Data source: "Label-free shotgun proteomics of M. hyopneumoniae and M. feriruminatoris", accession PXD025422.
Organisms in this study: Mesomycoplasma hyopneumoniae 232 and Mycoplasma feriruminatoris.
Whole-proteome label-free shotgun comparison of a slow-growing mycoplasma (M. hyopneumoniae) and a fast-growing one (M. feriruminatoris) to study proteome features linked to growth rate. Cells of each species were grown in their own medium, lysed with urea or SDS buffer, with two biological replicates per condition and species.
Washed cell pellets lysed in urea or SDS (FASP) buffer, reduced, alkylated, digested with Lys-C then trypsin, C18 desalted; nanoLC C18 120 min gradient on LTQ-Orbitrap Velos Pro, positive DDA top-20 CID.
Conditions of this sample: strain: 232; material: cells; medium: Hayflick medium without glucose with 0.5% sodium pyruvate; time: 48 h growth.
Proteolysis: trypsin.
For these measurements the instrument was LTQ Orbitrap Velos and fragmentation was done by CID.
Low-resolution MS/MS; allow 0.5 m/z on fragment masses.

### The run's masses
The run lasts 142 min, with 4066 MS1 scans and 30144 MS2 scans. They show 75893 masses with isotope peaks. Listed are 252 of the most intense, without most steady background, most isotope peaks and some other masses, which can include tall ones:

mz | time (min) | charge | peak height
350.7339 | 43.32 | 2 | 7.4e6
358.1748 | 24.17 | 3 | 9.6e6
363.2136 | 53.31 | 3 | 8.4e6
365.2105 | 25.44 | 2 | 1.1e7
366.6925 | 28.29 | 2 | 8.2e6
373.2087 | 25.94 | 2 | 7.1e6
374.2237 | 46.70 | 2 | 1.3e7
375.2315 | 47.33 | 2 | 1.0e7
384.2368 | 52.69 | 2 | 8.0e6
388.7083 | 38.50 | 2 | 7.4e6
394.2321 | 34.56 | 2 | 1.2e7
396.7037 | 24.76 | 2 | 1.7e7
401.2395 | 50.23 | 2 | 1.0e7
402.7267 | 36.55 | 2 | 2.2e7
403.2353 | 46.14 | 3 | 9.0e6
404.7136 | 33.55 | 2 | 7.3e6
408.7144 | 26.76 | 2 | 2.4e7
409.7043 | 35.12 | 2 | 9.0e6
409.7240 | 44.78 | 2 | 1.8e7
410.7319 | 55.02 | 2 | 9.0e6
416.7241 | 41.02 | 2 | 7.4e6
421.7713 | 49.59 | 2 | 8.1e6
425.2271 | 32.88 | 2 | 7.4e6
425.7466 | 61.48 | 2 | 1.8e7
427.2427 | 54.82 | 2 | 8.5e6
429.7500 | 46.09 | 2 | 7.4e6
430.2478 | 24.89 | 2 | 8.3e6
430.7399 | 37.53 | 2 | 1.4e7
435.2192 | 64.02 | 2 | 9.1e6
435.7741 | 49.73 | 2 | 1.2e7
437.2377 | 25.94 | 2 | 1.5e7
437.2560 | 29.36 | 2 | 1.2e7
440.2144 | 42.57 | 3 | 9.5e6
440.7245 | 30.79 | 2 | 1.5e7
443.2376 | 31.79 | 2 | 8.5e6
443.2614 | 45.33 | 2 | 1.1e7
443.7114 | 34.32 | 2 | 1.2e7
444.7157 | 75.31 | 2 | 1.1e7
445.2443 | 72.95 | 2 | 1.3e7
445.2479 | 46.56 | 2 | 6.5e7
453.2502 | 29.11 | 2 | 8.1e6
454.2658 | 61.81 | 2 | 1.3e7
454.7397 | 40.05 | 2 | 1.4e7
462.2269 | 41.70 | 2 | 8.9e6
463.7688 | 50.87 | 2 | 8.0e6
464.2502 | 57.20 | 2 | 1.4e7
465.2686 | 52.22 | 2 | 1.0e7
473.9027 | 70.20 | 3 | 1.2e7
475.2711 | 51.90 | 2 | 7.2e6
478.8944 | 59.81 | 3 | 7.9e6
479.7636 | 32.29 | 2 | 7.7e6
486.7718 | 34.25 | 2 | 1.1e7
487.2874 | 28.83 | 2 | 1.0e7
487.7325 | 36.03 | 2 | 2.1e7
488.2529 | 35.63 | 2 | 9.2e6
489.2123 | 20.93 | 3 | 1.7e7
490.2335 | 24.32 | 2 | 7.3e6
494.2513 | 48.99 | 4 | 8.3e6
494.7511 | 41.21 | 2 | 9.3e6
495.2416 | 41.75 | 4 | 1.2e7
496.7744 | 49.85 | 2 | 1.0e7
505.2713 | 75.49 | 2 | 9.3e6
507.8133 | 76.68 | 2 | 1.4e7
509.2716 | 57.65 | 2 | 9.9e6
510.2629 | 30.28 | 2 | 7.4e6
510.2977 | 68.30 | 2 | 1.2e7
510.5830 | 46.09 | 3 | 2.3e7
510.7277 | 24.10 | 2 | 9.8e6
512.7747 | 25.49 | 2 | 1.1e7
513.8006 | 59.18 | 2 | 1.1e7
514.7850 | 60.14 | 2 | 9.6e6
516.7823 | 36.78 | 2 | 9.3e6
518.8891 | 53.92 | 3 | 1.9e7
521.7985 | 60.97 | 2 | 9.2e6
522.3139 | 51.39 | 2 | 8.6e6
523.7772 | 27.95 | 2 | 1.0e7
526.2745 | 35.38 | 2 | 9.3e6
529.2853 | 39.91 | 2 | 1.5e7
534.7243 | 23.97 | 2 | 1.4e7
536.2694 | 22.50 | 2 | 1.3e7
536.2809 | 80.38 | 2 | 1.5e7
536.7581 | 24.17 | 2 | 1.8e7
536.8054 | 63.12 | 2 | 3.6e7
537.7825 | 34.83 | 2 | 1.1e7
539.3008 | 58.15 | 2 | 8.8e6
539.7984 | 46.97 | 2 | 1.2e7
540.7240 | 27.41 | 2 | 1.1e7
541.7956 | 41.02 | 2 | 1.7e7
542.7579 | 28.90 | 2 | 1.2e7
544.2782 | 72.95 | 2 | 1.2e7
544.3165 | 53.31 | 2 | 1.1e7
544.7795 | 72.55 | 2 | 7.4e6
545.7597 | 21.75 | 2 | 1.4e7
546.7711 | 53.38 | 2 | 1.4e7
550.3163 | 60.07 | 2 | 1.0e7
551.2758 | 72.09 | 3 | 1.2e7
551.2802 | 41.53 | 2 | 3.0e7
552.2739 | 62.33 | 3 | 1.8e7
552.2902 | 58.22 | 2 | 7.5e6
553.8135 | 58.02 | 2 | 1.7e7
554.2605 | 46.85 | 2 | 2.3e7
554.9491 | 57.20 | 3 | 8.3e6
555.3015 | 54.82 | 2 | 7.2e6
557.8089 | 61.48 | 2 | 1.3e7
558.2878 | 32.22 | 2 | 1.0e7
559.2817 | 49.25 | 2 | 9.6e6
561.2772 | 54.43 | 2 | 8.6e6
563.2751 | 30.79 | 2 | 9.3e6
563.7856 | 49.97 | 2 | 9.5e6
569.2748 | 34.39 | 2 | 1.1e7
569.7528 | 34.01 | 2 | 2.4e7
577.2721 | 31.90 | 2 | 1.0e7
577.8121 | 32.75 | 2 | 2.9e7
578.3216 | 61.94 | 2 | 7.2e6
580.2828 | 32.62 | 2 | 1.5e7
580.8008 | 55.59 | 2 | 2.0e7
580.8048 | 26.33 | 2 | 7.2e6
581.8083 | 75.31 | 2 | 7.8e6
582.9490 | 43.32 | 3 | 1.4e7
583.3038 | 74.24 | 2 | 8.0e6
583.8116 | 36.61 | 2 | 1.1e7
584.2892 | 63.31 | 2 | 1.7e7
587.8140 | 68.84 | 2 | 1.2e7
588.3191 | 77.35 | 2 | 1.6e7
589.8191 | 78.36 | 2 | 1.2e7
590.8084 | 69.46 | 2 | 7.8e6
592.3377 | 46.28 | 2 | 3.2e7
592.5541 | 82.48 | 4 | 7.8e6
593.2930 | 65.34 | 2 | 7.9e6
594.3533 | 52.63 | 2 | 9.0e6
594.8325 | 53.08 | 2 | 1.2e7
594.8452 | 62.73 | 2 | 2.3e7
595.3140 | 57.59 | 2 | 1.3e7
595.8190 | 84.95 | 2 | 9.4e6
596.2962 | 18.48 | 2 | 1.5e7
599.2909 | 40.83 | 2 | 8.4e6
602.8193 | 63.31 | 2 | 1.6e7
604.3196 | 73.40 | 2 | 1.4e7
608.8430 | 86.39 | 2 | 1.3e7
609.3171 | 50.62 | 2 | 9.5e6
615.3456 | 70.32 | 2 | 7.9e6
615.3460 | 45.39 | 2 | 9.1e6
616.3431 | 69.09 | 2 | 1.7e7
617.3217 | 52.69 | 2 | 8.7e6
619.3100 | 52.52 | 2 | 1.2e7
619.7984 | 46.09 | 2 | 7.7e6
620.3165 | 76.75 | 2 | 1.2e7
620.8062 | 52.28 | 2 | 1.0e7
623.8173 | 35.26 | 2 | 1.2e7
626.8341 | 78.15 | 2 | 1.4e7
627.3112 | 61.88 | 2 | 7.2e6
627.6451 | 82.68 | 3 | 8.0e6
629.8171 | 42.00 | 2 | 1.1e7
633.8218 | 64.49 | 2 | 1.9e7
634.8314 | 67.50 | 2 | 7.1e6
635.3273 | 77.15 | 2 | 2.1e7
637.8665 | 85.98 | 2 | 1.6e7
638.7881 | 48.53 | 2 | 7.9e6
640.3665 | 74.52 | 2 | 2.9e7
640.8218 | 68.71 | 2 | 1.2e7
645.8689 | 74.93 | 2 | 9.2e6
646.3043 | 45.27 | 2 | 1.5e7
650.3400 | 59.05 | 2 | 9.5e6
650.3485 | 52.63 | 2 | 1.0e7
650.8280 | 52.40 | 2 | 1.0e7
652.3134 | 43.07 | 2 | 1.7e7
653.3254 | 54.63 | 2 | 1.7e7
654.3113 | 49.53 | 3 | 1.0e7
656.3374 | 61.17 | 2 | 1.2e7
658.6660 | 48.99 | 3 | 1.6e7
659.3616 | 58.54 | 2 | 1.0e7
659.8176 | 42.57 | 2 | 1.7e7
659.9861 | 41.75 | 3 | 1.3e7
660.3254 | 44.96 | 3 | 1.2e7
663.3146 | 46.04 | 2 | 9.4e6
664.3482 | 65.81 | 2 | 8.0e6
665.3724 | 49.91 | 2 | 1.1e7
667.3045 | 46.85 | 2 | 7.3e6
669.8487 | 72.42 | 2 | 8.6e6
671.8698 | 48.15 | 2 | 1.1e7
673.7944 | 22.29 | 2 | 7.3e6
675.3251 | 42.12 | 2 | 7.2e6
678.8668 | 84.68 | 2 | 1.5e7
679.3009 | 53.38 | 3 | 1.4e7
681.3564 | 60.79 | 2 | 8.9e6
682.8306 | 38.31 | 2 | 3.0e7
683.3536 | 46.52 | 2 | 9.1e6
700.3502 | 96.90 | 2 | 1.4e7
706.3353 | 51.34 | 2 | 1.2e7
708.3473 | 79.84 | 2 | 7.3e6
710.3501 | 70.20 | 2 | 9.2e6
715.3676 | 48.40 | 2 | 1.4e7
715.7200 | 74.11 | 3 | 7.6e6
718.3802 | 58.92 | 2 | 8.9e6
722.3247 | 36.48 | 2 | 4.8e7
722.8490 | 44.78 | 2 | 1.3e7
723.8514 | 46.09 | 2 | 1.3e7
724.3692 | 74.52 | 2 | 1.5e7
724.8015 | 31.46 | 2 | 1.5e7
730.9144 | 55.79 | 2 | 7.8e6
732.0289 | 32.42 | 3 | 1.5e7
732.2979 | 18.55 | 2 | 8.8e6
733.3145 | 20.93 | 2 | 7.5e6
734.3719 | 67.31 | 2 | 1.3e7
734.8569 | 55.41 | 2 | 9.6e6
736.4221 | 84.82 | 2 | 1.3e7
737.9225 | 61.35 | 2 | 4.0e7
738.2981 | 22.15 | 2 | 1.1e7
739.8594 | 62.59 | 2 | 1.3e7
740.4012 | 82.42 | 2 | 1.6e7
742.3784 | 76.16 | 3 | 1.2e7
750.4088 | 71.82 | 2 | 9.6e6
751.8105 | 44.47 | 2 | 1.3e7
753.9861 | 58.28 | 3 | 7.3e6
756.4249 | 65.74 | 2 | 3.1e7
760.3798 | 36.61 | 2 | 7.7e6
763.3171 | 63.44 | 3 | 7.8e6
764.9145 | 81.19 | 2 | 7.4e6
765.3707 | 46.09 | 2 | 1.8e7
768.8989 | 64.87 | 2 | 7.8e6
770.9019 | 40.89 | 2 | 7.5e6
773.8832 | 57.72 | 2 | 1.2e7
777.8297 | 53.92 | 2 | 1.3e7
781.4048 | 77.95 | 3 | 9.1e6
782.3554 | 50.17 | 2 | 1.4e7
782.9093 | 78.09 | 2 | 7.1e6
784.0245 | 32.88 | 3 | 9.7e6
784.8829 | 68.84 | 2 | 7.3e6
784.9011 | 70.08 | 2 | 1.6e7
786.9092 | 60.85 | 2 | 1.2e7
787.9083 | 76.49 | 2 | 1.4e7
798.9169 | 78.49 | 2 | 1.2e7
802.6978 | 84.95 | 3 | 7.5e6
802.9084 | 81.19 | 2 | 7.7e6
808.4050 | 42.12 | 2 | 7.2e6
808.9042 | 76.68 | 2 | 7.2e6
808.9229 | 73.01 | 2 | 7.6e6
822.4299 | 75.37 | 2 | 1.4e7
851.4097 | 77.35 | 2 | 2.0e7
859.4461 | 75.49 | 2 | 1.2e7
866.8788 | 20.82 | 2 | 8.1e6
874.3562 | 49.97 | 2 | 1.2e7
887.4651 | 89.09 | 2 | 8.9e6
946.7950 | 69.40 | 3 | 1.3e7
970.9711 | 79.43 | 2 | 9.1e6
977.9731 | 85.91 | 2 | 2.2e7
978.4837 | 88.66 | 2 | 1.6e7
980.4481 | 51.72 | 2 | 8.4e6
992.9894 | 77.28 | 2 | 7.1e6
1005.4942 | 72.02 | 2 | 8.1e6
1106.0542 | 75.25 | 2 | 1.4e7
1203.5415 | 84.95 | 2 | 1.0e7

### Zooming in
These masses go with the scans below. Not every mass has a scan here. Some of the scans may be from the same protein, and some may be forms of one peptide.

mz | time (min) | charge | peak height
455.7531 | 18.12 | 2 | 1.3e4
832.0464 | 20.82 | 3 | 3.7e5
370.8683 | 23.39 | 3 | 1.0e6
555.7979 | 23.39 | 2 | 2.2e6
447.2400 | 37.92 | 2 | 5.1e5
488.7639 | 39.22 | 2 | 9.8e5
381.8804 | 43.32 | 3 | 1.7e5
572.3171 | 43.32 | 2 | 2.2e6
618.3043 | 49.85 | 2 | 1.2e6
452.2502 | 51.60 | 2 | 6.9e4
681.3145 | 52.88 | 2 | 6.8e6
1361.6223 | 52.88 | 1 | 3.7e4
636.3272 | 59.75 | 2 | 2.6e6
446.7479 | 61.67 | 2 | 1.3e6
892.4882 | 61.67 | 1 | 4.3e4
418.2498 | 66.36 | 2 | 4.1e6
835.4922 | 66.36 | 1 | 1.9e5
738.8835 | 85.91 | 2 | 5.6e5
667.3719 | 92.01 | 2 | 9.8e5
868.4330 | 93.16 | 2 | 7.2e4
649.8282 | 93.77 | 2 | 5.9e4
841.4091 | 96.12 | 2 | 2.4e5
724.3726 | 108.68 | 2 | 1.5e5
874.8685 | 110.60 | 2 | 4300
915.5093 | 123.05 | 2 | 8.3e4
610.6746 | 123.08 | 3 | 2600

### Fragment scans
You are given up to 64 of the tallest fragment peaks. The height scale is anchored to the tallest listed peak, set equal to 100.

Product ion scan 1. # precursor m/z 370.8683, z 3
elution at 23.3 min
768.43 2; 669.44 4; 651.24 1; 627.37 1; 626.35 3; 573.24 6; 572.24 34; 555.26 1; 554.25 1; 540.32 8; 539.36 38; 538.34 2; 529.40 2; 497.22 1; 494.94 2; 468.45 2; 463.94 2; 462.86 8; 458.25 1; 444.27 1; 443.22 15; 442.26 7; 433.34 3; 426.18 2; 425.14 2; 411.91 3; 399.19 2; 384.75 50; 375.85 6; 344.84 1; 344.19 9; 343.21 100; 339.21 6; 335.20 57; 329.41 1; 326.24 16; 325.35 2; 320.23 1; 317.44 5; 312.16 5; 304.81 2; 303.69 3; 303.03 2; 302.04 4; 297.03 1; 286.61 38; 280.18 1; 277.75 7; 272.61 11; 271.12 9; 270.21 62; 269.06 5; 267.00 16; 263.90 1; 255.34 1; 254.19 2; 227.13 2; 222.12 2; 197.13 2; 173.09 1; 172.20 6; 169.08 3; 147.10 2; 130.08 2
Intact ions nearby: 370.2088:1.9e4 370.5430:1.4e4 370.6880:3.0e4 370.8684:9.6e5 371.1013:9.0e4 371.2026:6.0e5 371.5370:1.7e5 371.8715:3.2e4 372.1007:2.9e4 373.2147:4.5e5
Assignment: NRGDEPVPVK
Chance of being right: 99%
Source protein: Large ribosomal subunit protein uL11 (rplK, Q600J6, Mesomycoplasma hyopneumoniae)
Ions assigned:
343.21: y3+
172.20: y3++
442.26: y4+
539.36: y5+
270.21: y5++
443.22: b4+
572.24: b5+
286.61: b5++
669.44: b6+
384.75: b7++
433.34: b8++
130.08: y1-NH3+
254.19: b2-NH3+
426.18: b4-NH3+
444.27: b4+ 13C
540.32: y5+ 13C
573.24: b5+ 13C

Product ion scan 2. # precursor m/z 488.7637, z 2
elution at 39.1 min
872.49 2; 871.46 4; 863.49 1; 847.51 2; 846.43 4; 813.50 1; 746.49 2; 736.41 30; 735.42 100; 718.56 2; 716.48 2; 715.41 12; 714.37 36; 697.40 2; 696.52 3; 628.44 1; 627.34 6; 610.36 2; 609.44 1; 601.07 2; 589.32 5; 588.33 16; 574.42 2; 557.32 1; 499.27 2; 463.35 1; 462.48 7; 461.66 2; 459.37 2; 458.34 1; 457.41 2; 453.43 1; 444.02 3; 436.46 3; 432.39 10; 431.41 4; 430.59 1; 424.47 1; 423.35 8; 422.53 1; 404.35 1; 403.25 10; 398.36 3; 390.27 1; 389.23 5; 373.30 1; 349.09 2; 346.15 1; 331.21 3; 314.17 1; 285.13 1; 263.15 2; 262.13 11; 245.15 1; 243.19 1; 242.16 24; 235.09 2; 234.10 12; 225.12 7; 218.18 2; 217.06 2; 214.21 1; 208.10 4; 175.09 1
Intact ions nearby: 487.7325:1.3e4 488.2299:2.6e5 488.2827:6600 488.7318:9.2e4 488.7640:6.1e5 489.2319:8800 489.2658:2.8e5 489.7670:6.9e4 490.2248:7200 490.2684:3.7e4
Assignment: LQFNAGQAK
Chance of being right: 99%
Source protein: Large ribosomal subunit protein uL11 (rplK, Q600J6, Mesomycoplasma hyopneumoniae)
Ions assigned:
218.18: y2+
403.25: y4+
588.33: y6+
735.42: y7+
432.39: y8++
242.16: b2+
389.23: b3+
574.42: b5+
846.43: y8-NH3+
225.12: b2-NH3+
390.27: b3+ 13C
404.35: y4+ 13C
589.32: y6+ 13C
736.41: y7+ 13C
847.51: y8-NH3+ 13C

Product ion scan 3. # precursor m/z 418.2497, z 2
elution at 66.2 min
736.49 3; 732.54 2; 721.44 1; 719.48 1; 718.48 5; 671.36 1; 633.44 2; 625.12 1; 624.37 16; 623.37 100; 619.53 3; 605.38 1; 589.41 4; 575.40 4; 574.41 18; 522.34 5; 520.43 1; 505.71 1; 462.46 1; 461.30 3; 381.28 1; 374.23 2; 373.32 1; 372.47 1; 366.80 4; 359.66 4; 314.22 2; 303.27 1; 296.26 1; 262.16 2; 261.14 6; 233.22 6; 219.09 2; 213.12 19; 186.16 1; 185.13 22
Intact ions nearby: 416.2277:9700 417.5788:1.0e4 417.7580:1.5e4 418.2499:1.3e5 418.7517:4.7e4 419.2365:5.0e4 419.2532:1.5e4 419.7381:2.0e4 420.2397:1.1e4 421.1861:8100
Assignment: VITLFDK
Chance of being right: 95%
Source protein: Hypoxanthine phosphoribosyltransferase (hpt, Q601T4, Mesomycoplasma hyopneumoniae)
Ions assigned:
522.34: y4+
623.37: y5+
736.49: y6+
213.12: b2+
314.22: b3+
574.41: b5+
718.48: y6-H2O+
185.13: a2+
575.40: b5+ 13C
624.37: y5+ 13C

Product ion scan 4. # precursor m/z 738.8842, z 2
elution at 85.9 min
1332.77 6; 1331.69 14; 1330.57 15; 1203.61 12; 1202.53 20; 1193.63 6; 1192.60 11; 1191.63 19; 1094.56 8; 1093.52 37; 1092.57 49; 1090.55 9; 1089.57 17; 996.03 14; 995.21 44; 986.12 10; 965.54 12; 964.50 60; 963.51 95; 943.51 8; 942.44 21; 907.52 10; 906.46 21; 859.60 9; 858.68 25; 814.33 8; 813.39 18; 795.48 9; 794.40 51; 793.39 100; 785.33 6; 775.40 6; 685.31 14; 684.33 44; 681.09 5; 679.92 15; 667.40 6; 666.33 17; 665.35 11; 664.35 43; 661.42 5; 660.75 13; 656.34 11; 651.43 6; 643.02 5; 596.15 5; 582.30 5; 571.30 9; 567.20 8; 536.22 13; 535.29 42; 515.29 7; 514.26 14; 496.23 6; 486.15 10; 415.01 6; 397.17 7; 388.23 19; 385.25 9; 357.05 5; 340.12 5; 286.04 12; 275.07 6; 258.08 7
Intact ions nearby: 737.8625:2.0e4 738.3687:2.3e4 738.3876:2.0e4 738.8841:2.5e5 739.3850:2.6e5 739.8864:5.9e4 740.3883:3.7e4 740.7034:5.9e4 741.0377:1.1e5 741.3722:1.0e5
Assignment: GVEVEGIEEFIQK
Chance of being right: 99%
Source protein: Large ribosomal subunit protein uL11 (rplK, Q600J6, Mesomycoplasma hyopneumoniae)
Ions assigned:
275.07: y2+
388.23: y3+
535.29: y4+
664.35: y5+
793.39: y6+
397.17: y6++
906.46: y7+
963.51: y8+
1092.57: y9+
1191.63: y10+
660.75: y11++
286.04: b3+
385.25: b4+
514.26: b5+
571.30: b6+
684.33: b7+
813.39: b8+
942.44: b9+
1089.57: b10+
1202.53: b11+
1330.57: b12+
775.40: y6-H2O+
496.23: b5-H2O+
666.33: b7-H2O+
486.15: a5+
656.34: a7+
785.33: a8+
515.29: b5+ 13C
536.22: y4+ 13C
665.35: y5+ 13C
667.40: b7-H2O+ 13C
685.31: b7+ 13C
794.40: y6+ 13C
814.33: b8+ 13C
907.52: y7+ 13C
943.51: b9+ 13C
964.50: y8+ 13C
1090.55: b10+ 13C
1093.52: y9+ 13C
1192.60: y10+ 13C
1203.61: b11+ 13C
1331.69: b12+ 13C

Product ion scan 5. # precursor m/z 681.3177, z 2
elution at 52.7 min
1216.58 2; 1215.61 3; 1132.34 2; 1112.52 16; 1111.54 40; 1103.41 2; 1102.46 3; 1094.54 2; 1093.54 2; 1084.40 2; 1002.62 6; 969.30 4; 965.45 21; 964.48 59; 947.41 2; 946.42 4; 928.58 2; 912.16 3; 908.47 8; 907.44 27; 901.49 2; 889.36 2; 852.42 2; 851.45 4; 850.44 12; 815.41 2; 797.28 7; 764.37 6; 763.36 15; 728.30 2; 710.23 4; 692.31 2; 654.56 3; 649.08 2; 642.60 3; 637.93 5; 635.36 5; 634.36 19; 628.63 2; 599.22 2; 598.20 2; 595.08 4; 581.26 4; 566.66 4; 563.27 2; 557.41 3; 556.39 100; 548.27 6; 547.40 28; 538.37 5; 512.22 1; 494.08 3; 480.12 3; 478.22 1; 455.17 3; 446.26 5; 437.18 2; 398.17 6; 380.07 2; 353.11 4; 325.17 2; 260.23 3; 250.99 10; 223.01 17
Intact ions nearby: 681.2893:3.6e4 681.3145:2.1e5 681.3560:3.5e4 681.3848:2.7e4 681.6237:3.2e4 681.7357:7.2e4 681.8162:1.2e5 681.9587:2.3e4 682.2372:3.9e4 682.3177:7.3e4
Assignment: SYFGGSESTGELK
Chance of being right: 99%
Source protein: Hypoxanthine phosphoribosyltransferase (hpt, Q601T4, Mesomycoplasma hyopneumoniae)
Ions assigned:
260.23: y2+
446.26: y4+
547.40: y5+
634.36: y6+
763.36: y7+
850.44: y8+
907.44: y9+
964.48: y10+
1111.54: y11+
556.39: y11++
637.93: y12++
250.99: b2+
398.17: b3+
455.17: b4+
512.22: b5+
599.22: b6+
728.30: b7+
815.41: b8+
1102.46: b11+
1215.61: b12+
889.36: y9-H2O+
946.42: y10-H2O+
1093.54: y11-H2O+
437.18: b4-H2O+
581.26: b6-H2O+
710.23: b7-H2O+
797.28: b8-H2O+
1084.40: b11-H2O+
223.01: a2+
548.27: y5+ 13C
635.36: y6+ 13C
764.37: y7+ 13C
851.45: y8+ 13C
908.47: y9+ 13C
965.45: y10+ 13C
1103.41: b11+ 13C
1112.52: y11+ 13C
1216.58: b12+ 13C

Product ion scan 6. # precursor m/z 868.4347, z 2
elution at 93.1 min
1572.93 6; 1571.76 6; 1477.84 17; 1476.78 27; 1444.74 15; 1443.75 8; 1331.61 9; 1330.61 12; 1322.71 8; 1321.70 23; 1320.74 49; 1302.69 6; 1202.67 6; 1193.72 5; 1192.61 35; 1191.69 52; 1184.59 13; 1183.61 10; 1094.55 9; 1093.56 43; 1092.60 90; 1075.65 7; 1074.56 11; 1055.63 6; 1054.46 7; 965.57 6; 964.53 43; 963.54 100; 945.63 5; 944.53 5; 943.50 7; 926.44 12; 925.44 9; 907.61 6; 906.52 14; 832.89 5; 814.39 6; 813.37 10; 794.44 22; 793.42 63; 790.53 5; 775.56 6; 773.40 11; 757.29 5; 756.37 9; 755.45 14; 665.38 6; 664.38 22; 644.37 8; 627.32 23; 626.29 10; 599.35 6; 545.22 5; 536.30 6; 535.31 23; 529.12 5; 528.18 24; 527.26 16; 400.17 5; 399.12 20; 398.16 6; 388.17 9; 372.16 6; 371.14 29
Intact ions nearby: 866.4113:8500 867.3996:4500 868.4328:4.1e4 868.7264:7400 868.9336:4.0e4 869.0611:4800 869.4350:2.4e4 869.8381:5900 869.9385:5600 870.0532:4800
Against scan 4, this peptide measures about 259.10 Da heavier. The peaks in common include that scan's y4+, y5+, y6+, y7+, y8+, y9+ and y10+. Moved by the same mass: that scan's b3+ to 545.22 (b5+ here), b4+ to 644.37 (b6+ here), b5+ to 773.40 (b7+ here), b7+ to 943.50 (b9+ here).
Assignment: QMGVEVEGIEEFIQK
Chance of being right: 99%
Source protein: Large ribosomal subunit protein uL11 (rplK, Q600J6, Mesomycoplasma hyopneumoniae)
Ions assigned:
535.31: y4+
664.38: y5+
793.42: y6+
906.52: y7+
963.54: y8+
1092.60: y9+
1191.69: y10+
1320.74: y11+
1476.78: y13+
545.22: b5+
644.37: b6+
773.40: b7+
943.50: b9+
775.56: y6-H2O+
945.63: y8-H2O+
1074.56: y9-H2O+
1302.69: y11-H2O+
398.16: b4-H2O+
399.12: b4-NH3+
527.26: b5-H2O+
528.18: b5-NH3+
626.29: b6-H2O+
627.32: b6-NH3+
755.45: b7-H2O+
813.37: b8-NH3+
925.44: b9-H2O+
926.44: b9-NH3+
1054.46: b10-H2O+
1183.61: b11-H2O+
1184.59: b11-NH3+
1330.61: b12-H2O+
1443.75: b13-H2O+
1444.74: b13-NH3+
1571.76: b14-H2O+
388.17: y3+ or a4+
400.17: b4-NH3+ 13C
529.12: b5-NH3+ 13C
536.30: y4+ 13C
665.38: y5+ 13C
794.44: y6+ 13C
814.39: b8-NH3+ 13C
907.61: y7+ 13C
944.53: b9+ 13C
964.53: y8+ 13C
1093.56: y9+ 13C
1192.61: y10+ 13C
1321.70: y11+ 13C
1477.84: y13+ 13C
1572.93: b14-H2O+ 13C

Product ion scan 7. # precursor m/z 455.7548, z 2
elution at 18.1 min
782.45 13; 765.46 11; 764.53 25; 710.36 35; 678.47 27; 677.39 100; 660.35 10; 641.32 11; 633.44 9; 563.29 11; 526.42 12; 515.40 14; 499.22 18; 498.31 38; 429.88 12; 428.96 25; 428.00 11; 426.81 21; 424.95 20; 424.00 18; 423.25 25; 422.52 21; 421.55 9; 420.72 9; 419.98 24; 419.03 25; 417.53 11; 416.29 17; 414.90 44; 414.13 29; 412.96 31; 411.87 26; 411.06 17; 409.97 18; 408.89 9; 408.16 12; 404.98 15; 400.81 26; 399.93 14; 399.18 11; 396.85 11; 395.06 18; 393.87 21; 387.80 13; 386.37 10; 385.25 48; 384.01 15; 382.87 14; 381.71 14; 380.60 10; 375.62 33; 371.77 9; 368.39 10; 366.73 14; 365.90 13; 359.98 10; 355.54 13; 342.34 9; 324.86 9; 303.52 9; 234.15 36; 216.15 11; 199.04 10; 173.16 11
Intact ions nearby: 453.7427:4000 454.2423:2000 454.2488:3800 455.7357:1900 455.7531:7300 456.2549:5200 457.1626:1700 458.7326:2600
Assignment: no peptide assigned

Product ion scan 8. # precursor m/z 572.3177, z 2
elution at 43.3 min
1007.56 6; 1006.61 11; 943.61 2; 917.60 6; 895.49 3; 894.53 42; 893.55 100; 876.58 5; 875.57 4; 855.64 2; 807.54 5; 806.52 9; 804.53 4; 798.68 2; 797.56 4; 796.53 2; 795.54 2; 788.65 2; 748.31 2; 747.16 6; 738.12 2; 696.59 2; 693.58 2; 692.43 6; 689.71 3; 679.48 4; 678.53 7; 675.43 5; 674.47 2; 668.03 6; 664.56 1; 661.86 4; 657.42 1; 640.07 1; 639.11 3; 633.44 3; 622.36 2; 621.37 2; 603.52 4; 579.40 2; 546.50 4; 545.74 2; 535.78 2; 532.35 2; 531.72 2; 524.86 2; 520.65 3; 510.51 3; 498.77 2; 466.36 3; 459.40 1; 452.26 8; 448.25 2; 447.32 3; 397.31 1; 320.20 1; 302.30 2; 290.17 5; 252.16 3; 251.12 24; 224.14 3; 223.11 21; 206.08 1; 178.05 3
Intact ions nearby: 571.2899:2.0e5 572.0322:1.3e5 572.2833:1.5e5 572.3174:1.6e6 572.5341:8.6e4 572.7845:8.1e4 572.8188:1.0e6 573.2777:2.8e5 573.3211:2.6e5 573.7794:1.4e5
Assignment: HISQILYNR
Chance of being right: 99%
Source protein: Hypoxanthine phosphoribosyltransferase (hpt, Q601T4, Mesomycoplasma hyopneumoniae)
Ions assigned:
452.26: y3+
678.53: y5+
806.52: y6+
893.55: y7+
447.32: y7++
1006.61: y8+
251.12: b2+
466.36: b4+
579.40: b5+
692.43: b6+
855.64: b7+
875.57: y7-H2O+
876.58: y7-NH3+
675.43: b6-NH3+
223.11: a2+
679.48: y5+ 13C
693.58: b6+ 13C
807.54: y6+ 13C
894.53: y7+ 13C
1007.56: y8+ 13C

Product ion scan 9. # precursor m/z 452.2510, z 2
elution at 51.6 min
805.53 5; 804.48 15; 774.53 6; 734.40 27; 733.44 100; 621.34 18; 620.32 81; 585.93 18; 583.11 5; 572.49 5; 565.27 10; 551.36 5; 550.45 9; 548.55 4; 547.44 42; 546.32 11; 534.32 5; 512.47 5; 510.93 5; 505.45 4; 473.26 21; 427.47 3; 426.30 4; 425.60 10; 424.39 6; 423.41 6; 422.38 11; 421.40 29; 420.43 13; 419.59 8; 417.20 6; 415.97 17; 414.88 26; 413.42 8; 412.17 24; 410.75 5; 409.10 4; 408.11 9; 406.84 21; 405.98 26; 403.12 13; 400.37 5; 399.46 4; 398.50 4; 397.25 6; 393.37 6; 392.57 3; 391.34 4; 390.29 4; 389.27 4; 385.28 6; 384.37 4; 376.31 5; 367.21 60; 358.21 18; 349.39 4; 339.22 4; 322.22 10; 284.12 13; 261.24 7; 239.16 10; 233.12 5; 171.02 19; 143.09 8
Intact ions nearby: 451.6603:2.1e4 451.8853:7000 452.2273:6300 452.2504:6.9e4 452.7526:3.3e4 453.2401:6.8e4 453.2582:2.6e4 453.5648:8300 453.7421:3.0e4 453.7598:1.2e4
Assignment: VAIFDPNK
Chance of being right: 99%
Source protein: Hypoxanthine phosphoribosyltransferase (hpt, Q601T4, Mesomycoplasma hyopneumoniae)
Ions assigned:
261.24: y2+
358.21: y3+
473.26: y4+
620.32: y5+
733.44: y6+
367.21: y6++
804.48: y7+
171.02: b2+
284.12: b3+
546.32: b5+
143.09: a2+
621.34: y5+ 13C
734.40: y6+ 13C
805.53: y7+ 13C

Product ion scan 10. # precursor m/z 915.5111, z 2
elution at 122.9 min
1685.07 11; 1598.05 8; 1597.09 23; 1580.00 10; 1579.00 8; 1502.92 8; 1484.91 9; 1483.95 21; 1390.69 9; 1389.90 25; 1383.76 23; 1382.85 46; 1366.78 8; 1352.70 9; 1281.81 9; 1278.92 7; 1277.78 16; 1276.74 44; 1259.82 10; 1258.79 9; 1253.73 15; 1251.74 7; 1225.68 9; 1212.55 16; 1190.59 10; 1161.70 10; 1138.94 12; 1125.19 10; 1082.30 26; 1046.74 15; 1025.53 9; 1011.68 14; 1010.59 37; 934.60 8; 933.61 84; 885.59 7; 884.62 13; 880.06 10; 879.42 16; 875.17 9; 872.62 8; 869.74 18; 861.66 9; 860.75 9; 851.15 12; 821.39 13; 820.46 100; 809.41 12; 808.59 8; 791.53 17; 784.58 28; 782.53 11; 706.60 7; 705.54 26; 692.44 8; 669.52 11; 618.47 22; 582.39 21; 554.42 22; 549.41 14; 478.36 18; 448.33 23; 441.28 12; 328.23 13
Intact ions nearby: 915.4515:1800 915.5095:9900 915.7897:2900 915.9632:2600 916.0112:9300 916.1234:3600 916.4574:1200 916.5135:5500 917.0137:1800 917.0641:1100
Assignment: DVILIDDILDSGITLSK
Chance of being right: 99%
Source protein: Hypoxanthine phosphoribosyltransferase (hpt, Q601T4, Mesomycoplasma hyopneumoniae)
Ions assigned:
448.33: y4+
618.47: y6+
705.54: y7+
820.46: y8+
933.61: y9+
1046.74: y10+
1161.70: y11+
1276.74: y12+
1389.90: y13+
1502.92: y14+
808.59: y15++
328.23: b3+
441.28: b4+
554.42: b5+
669.52: b6+
784.58: b7+
1010.59: b9+
1382.85: b13+
1483.95: b14+
1597.09: b15+
1251.74: b12-H2O+
1579.00: b15-H2O+
706.60: y7+ 13C
821.39: y8+ 13C
934.60: y9+ 13C
1011.68: b9+ 13C
1277.78: y12+ 13C
1383.76: b13+ 13C
1598.05: b15+ 13C

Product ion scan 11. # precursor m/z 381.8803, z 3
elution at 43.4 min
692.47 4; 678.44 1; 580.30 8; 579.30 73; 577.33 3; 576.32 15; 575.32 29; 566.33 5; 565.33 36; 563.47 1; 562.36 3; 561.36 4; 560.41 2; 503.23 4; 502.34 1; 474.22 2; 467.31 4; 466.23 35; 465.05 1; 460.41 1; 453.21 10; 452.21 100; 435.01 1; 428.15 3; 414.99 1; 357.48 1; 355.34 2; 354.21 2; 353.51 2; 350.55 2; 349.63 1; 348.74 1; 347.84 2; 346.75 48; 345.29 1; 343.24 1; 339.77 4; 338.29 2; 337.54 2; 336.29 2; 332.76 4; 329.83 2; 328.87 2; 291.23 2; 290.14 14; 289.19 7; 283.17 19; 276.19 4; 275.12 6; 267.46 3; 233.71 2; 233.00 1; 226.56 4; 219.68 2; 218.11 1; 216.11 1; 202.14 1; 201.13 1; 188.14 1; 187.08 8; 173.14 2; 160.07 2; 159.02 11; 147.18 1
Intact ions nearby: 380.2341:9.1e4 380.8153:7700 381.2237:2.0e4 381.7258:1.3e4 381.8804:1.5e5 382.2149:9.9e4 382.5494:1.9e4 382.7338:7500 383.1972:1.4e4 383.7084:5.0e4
The same neutral mass as scan 8, at another charge and at about the same time. Shared peaks include scan 8's b4+, b5+, b6+ and y3+.
Assignment: HISQILYNR
Chance of being right: 99%
Source protein: Hypoxanthine phosphoribosyltransferase (hpt, Q601T4, Mesomycoplasma hyopneumoniae)
Ions assigned:
289.19: y2+
452.21: y3+
565.33: y4+
283.17: y4++
339.77: y5++
466.23: b4+
579.30: b5+
290.14: b5++
692.47: b6+
346.75: b6++
428.15: b7++
561.36: b5-H2O+
453.21: y3+ 13C
467.31: b4+ 13C
566.33: y4+ 13C
580.30: b5+ 13C

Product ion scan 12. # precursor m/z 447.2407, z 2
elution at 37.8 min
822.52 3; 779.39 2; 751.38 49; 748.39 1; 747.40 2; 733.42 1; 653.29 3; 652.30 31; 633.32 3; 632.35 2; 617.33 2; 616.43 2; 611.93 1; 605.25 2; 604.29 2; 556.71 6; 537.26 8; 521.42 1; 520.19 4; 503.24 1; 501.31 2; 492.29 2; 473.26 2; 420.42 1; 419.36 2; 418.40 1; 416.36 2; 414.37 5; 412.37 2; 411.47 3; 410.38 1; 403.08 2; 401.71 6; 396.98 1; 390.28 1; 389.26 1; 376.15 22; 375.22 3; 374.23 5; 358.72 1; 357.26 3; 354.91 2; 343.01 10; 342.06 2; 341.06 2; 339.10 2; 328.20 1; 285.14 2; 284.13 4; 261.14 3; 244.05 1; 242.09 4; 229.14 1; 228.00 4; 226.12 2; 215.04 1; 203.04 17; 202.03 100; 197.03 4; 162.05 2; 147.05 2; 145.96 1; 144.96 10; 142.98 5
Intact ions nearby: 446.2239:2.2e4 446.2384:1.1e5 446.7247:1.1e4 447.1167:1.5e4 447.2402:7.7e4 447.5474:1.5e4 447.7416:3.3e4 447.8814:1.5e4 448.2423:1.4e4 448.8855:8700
Assignment: not identified

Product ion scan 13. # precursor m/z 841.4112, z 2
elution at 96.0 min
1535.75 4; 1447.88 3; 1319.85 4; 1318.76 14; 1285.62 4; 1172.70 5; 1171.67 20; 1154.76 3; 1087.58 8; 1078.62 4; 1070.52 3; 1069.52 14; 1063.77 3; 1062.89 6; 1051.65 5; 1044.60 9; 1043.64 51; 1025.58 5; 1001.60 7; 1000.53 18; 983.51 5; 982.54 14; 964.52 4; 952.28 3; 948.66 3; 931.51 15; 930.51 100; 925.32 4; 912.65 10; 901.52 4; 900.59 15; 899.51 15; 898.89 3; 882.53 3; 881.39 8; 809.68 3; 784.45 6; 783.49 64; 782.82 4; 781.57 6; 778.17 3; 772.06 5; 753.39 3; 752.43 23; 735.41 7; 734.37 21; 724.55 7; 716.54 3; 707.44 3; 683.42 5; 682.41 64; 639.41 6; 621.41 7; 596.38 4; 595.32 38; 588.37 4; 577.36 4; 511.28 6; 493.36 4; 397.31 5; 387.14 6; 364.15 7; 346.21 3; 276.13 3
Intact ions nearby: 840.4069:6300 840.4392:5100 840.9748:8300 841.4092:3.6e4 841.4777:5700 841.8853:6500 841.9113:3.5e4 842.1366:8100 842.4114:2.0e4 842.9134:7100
Assignment: SFEFQLFTSPTSYK
Chance of being right: 99%
Source protein: Large ribosomal subunit protein uL11 (rplK, Q600J6, Mesomycoplasma hyopneumoniae)
Ions assigned:
397.31: y3+
595.32: y5+
682.41: y6+
783.49: y7+
930.51: y8+
1043.64: y9+
1171.67: y10+
1318.76: y11+
1447.88: y12+
364.15: b3+
511.28: b4+
639.41: b5+
752.43: b6+
899.51: b7+
1000.53: b8+
1087.58: b9+
1285.62: b11+
1535.75: b13+
1025.58: y9-H2O+
346.21: b3-H2O+
493.36: b4-H2O+
621.41: b5-H2O+
734.37: b6-H2O+
881.39: b7-H2O+
982.54: b8-H2O+
1069.52: b9-H2O+
596.38: y5+ 13C
683.42: y6+ 13C
753.39: b6+ 13C
784.45: y7+ 13C
931.51: y8+ 13C
1001.60: b8+ 13C
1044.60: y9+ 13C
1172.70: y10+ 13C
1319.85: y11+ 13C

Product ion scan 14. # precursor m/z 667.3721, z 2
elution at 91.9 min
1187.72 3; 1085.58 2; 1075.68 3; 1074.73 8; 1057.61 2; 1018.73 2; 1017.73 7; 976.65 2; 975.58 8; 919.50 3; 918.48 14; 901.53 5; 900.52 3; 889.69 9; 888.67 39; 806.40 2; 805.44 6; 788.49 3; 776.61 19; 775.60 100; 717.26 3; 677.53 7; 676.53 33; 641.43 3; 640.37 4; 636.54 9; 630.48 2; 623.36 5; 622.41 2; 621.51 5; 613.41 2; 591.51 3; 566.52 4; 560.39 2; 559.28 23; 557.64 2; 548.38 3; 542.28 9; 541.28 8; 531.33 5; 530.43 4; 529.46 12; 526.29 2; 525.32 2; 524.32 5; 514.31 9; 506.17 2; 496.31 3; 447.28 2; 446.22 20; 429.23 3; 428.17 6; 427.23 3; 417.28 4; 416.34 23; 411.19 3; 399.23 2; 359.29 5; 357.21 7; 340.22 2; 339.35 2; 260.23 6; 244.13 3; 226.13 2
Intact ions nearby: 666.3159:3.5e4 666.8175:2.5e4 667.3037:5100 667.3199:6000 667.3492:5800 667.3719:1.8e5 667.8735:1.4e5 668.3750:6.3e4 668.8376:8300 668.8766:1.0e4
Assignment: DSNEIVFIGVLK
Chance of being right: 99%
Source protein: Hypoxanthine phosphoribosyltransferase (hpt, Q601T4, Mesomycoplasma hyopneumoniae)
Ions assigned:
260.23: y2+
359.29: y3+
416.34: y4+
529.46: y5+
676.53: y6+
775.60: y7+
888.67: y8+
1017.73: y9+
566.52: y10++
446.22: b4+
559.28: b5+
805.44: b7+
918.48: b8+
975.58: b9+
1074.73: b10+
1187.72: b11+
428.17: b4-H2O+
541.28: b5-H2O+
542.28: b5-NH3+
640.37: b6-H2O+
788.49: b7-NH3+
900.52: b8-H2O+
901.53: b8-NH3+
1057.61: b10-NH3+
531.33: a5+
417.28: y4+ 13C
447.28: b4+ 13C
530.43: y5+ 13C
560.39: b5+ 13C
677.53: y6+ 13C
776.61: y7+ 13C
806.40: b7+ 13C
889.69: y8+ 13C
919.50: b8+ 13C
976.65: b9+ 13C
1018.73: y9+ 13C
1075.68: b10+ 13C

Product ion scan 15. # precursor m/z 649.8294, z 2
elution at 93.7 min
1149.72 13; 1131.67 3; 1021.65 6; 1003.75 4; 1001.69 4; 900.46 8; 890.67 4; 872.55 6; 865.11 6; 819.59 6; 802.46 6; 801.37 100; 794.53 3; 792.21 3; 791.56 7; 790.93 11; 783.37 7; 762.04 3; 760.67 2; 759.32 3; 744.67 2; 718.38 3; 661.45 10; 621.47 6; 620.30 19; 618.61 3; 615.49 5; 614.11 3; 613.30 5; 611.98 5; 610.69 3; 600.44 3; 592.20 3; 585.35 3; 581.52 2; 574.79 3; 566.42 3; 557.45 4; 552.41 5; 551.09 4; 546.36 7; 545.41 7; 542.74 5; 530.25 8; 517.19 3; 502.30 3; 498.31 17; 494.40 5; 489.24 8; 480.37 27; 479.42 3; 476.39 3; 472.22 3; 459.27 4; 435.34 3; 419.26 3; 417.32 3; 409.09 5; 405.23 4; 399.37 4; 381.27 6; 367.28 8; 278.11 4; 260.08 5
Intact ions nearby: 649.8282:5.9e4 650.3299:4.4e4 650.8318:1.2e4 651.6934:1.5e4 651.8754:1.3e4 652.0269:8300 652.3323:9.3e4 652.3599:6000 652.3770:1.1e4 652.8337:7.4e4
Assignment: AILTVYGTAMQM
Chance of being right: 99%
Source protein: Large ribosomal subunit protein uL11 (rplK, Q600J6, Mesomycoplasma hyopneumoniae)
Ions assigned:
278.11: y2+
801.37: y7+
900.46: y8+
399.37: b4+
498.31: b5+
661.45: b6+
819.59: b8+
890.67: b9+
1021.65: b10+
1149.72: b11+
620.30: y6-H2O+
783.37: y7-H2O+
381.27: b4-H2O+
872.55: b9-H2O+
1131.67: b11-H2O+
791.56: a8+
480.37: b5-H2O+ or y4+
621.47: y6-H2O+ 13C
802.46: y7+ 13C

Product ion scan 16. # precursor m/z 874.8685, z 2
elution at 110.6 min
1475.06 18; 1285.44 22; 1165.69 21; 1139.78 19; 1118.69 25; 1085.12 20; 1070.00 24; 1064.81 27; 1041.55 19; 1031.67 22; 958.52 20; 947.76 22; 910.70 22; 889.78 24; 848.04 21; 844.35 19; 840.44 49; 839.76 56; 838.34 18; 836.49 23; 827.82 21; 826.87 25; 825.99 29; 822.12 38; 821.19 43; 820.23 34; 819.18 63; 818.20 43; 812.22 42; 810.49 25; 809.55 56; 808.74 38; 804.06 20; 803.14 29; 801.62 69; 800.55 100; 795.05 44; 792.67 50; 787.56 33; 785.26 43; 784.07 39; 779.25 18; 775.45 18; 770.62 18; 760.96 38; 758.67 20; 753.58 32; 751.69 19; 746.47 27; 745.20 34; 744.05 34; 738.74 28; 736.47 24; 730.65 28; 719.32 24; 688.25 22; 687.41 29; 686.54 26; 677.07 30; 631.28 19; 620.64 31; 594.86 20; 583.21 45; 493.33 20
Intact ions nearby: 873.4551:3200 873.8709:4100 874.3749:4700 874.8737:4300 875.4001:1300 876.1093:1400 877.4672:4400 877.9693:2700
Assignment: no reliable match

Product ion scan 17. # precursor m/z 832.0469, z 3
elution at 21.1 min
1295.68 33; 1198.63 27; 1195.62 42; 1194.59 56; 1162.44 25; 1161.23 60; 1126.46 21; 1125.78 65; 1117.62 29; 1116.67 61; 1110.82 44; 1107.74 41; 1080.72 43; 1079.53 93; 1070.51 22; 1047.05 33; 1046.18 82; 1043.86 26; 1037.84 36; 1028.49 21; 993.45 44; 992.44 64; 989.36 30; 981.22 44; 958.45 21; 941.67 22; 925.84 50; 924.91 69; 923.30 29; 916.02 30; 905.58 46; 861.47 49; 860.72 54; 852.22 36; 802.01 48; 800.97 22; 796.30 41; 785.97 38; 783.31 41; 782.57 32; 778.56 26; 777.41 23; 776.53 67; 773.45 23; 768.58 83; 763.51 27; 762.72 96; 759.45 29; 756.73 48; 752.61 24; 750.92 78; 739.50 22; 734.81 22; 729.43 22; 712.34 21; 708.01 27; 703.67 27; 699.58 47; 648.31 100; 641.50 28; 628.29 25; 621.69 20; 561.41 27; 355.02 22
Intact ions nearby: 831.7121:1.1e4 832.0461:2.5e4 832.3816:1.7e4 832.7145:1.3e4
Assignment: unidentified

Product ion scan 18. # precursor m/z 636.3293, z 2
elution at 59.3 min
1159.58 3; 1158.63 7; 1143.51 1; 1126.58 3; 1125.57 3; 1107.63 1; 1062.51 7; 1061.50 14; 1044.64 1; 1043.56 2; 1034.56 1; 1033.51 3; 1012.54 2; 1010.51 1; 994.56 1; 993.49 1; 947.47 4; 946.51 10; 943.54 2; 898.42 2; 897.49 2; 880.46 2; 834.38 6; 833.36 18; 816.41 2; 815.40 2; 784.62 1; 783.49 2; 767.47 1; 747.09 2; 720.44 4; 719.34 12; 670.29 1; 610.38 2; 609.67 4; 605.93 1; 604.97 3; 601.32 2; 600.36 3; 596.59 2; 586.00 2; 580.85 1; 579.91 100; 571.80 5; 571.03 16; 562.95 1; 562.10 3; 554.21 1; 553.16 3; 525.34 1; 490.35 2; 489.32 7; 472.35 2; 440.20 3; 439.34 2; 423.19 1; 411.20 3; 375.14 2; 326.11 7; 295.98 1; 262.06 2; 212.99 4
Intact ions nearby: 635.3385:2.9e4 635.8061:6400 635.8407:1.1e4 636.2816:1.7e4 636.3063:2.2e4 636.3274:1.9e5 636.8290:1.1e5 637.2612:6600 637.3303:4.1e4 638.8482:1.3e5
Assignment: LPDLNTENLDK
Chance of being right: 99%
Source protein: Large ribosomal subunit protein uL11 (rplK, Q600J6, Mesomycoplasma hyopneumoniae)
Ions assigned:
262.06: y2+
375.14: y3+
489.32: y4+
719.34: y6+
833.36: y7+
946.51: y8+
1061.50: y9+
1158.63: y10+
579.91: y10++
326.11: b3+
553.16: b5+
1125.57: b10+
600.36: y5-H2O+
816.41: y7-NH3+
571.03: y10-H2O++
411.20: a4+
490.35: y4+ 13C
554.21: b5+ 13C
720.44: y6+ 13C
834.38: y7+ 13C
947.47: y8+ 13C
1062.51: y9+ 13C
1126.58: b10+ 13C
1159.58: y10+ 13C

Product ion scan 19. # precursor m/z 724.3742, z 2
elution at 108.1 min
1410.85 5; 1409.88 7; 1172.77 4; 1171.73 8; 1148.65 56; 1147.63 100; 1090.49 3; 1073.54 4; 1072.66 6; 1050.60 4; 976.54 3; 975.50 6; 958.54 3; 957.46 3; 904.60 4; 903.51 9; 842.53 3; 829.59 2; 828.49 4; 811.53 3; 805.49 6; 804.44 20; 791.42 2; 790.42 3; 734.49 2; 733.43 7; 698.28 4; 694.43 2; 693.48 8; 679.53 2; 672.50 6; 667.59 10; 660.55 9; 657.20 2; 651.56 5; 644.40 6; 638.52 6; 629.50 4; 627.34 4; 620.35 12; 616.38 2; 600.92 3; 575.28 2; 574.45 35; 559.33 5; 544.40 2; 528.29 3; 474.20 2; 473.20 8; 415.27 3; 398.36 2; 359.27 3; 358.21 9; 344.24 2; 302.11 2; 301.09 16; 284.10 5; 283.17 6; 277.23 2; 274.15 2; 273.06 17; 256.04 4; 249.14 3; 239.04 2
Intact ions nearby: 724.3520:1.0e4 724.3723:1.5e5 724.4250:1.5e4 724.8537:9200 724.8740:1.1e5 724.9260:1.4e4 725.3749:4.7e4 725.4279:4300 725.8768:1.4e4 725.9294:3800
Against scan 9, the neutral mass is about 544.25 Da heavier. The peaks in common include that scan's y3+, y4+, y5+, y6+ and y7+. Shifted by that mass: that scan's b3+ to 828.49 (b7+ here), b5+ to 1090.49 (b9+ here).
Assignment: NWPFVAIFDPNK
Chance of being right: 99%
Source protein: Hypoxanthine phosphoribosyltransferase (hpt, Q601T4, Mesomycoplasma hyopneumoniae)
Ions assigned:
358.21: y3+
473.20: y4+
620.35: y5+
733.43: y6+
804.44: y7+
903.51: y8+
1050.60: y9+
1147.63: y10+
574.45: y10++
667.59: y11++
301.09: b2+
644.40: b5+
828.49: b7+
975.50: b8+
1090.49: b9+
283.17: b2-H2O+
528.29: b4-NH3+
627.34: b5-NH3+
698.28: b6-NH3+
811.53: b7-NH3+
957.46: b8-H2O+
1072.66: b9-H2O+
273.06: a2+
616.38: a5+
359.27: y3+ 13C
474.20: y4+ 13C
734.49: y6+ 13C
805.49: y7+ 13C
829.59: b7+ 13C
904.60: y8+ 13C
976.54: b8+ 13C
1148.65: y10+ 13C

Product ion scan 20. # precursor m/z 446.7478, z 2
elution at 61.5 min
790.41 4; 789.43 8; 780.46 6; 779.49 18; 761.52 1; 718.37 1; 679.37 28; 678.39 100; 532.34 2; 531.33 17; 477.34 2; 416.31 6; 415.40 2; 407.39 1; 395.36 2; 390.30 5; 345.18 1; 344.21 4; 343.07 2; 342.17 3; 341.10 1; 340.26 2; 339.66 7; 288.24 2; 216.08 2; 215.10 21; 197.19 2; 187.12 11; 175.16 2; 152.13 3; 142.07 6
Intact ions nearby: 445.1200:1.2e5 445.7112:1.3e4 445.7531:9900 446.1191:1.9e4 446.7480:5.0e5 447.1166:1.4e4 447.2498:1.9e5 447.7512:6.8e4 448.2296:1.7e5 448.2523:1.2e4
Assignment: ITFDQLR
Chance of being right: 99%
Source protein: Large ribosomal subunit protein uL11 (rplK, Q600J6, Mesomycoplasma hyopneumoniae)
Ions assigned:
175.16: y1+
288.24: y2+
416.31: y3+
531.33: y4+
678.39: y5+
339.66: y5++
779.49: y6+
390.30: y6++
215.10: b2+
477.34: b4+
718.37: b6+
197.19: b2-H2O+
344.21: b3-H2O+
187.12: a2+
532.34: y4+ 13C
679.37: y5+ 13C
780.46: y6+ 13C

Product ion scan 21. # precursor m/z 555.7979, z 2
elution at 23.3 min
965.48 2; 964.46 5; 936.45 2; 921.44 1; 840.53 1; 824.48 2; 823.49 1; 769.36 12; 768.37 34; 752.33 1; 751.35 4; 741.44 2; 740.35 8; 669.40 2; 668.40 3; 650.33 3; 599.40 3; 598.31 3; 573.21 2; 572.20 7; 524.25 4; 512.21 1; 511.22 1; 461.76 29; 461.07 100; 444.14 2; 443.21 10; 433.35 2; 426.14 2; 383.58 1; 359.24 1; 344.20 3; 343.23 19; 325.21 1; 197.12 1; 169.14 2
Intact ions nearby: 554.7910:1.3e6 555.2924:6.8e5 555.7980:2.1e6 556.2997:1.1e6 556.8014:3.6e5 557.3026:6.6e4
Same neutral mass as scan 1, in a different charge state and at about the same time. Shared peaks include that scan's b4+, b5+, b8++ and y3+.
Assignment: NRGDEPVPVK
Chance of being right: 99%
Source protein: Large ribosomal subunit protein uL11 (rplK, Q600J6, Mesomycoplasma hyopneumoniae)
Ions assigned:
343.23: y3+
668.40: y6+
443.21: b4+
572.20: b5+
768.37: b7+
433.35: b8++
964.46: b9+
650.33: y6-H2O+
426.14: b4-NH3+
751.35: b7-NH3+
740.35: a7+
444.14: b4+ 13C
573.21: b5+ 13C
752.33: b7-NH3+ 13C
769.36: b7+ 13C
965.48: b9+ 13C

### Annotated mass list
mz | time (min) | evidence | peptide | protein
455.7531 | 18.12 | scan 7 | unknown | -
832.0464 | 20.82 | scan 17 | unknown | -
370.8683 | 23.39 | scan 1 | NRGDEPVPVK | rplK
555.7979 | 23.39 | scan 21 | NRGDEPVPVK | rplK
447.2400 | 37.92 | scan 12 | unknown | -
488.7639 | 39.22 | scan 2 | LQFNAGQAK | rplK
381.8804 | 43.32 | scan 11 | HISQILYNR | hpt
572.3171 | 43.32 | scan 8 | HISQILYNR | hpt
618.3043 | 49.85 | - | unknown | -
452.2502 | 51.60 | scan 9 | VAIFDPNK | hpt
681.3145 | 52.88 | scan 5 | SYFGGSESTGELK | hpt
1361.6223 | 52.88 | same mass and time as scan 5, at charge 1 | SYFGGSESTGELK | hpt
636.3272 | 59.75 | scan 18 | LPDLNTENLDK | rplK
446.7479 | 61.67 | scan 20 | ITFDQLR | rplK
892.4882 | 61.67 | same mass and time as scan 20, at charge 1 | ITFDQLR | rplK
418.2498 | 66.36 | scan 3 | VITLFDK | hpt
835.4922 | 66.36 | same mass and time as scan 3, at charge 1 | VITLFDK | hpt
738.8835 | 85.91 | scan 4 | GVEVEGIEEFIQK | rplK
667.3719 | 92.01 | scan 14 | DSNEIVFIGVLK | hpt
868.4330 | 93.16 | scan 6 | QMGVEVEGIEEFIQK | rplK
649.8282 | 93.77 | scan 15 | AILTVYGTAMQM | rplK
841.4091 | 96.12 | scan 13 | SFEFQLFTSPTSYK | rplK
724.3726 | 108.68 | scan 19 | NWPFVAIFDPNK | hpt
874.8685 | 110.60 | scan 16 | unknown | -
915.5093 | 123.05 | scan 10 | DVILIDDILDSGITLSK | hpt
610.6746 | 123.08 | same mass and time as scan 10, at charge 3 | DVILIDDILDSGITLSK | hpt

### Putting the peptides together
- Scans 1, 2, 4, 6, 13, 15, 18, 20 and 21: 8 peptides of Large ribosomal subunit protein uL11 (rplK, Q600J6, Mesomycoplasma hyopneumoniae). These scans cover residues 12-20, 45-54, 62-75, 97-103 and 110-145 of its 149 residues.
- Scans 3, 5, 8, 9, 10, 11, 14 and 19: 7 peptides of Hypoxanthine phosphoribosyltransferase (hpt, Q601T4, Mesomycoplasma hyopneumoniae). These scans cover residues 5-13, 33-44, 70-82, 95-111, 126-132 and 167-178 of its 178 residues.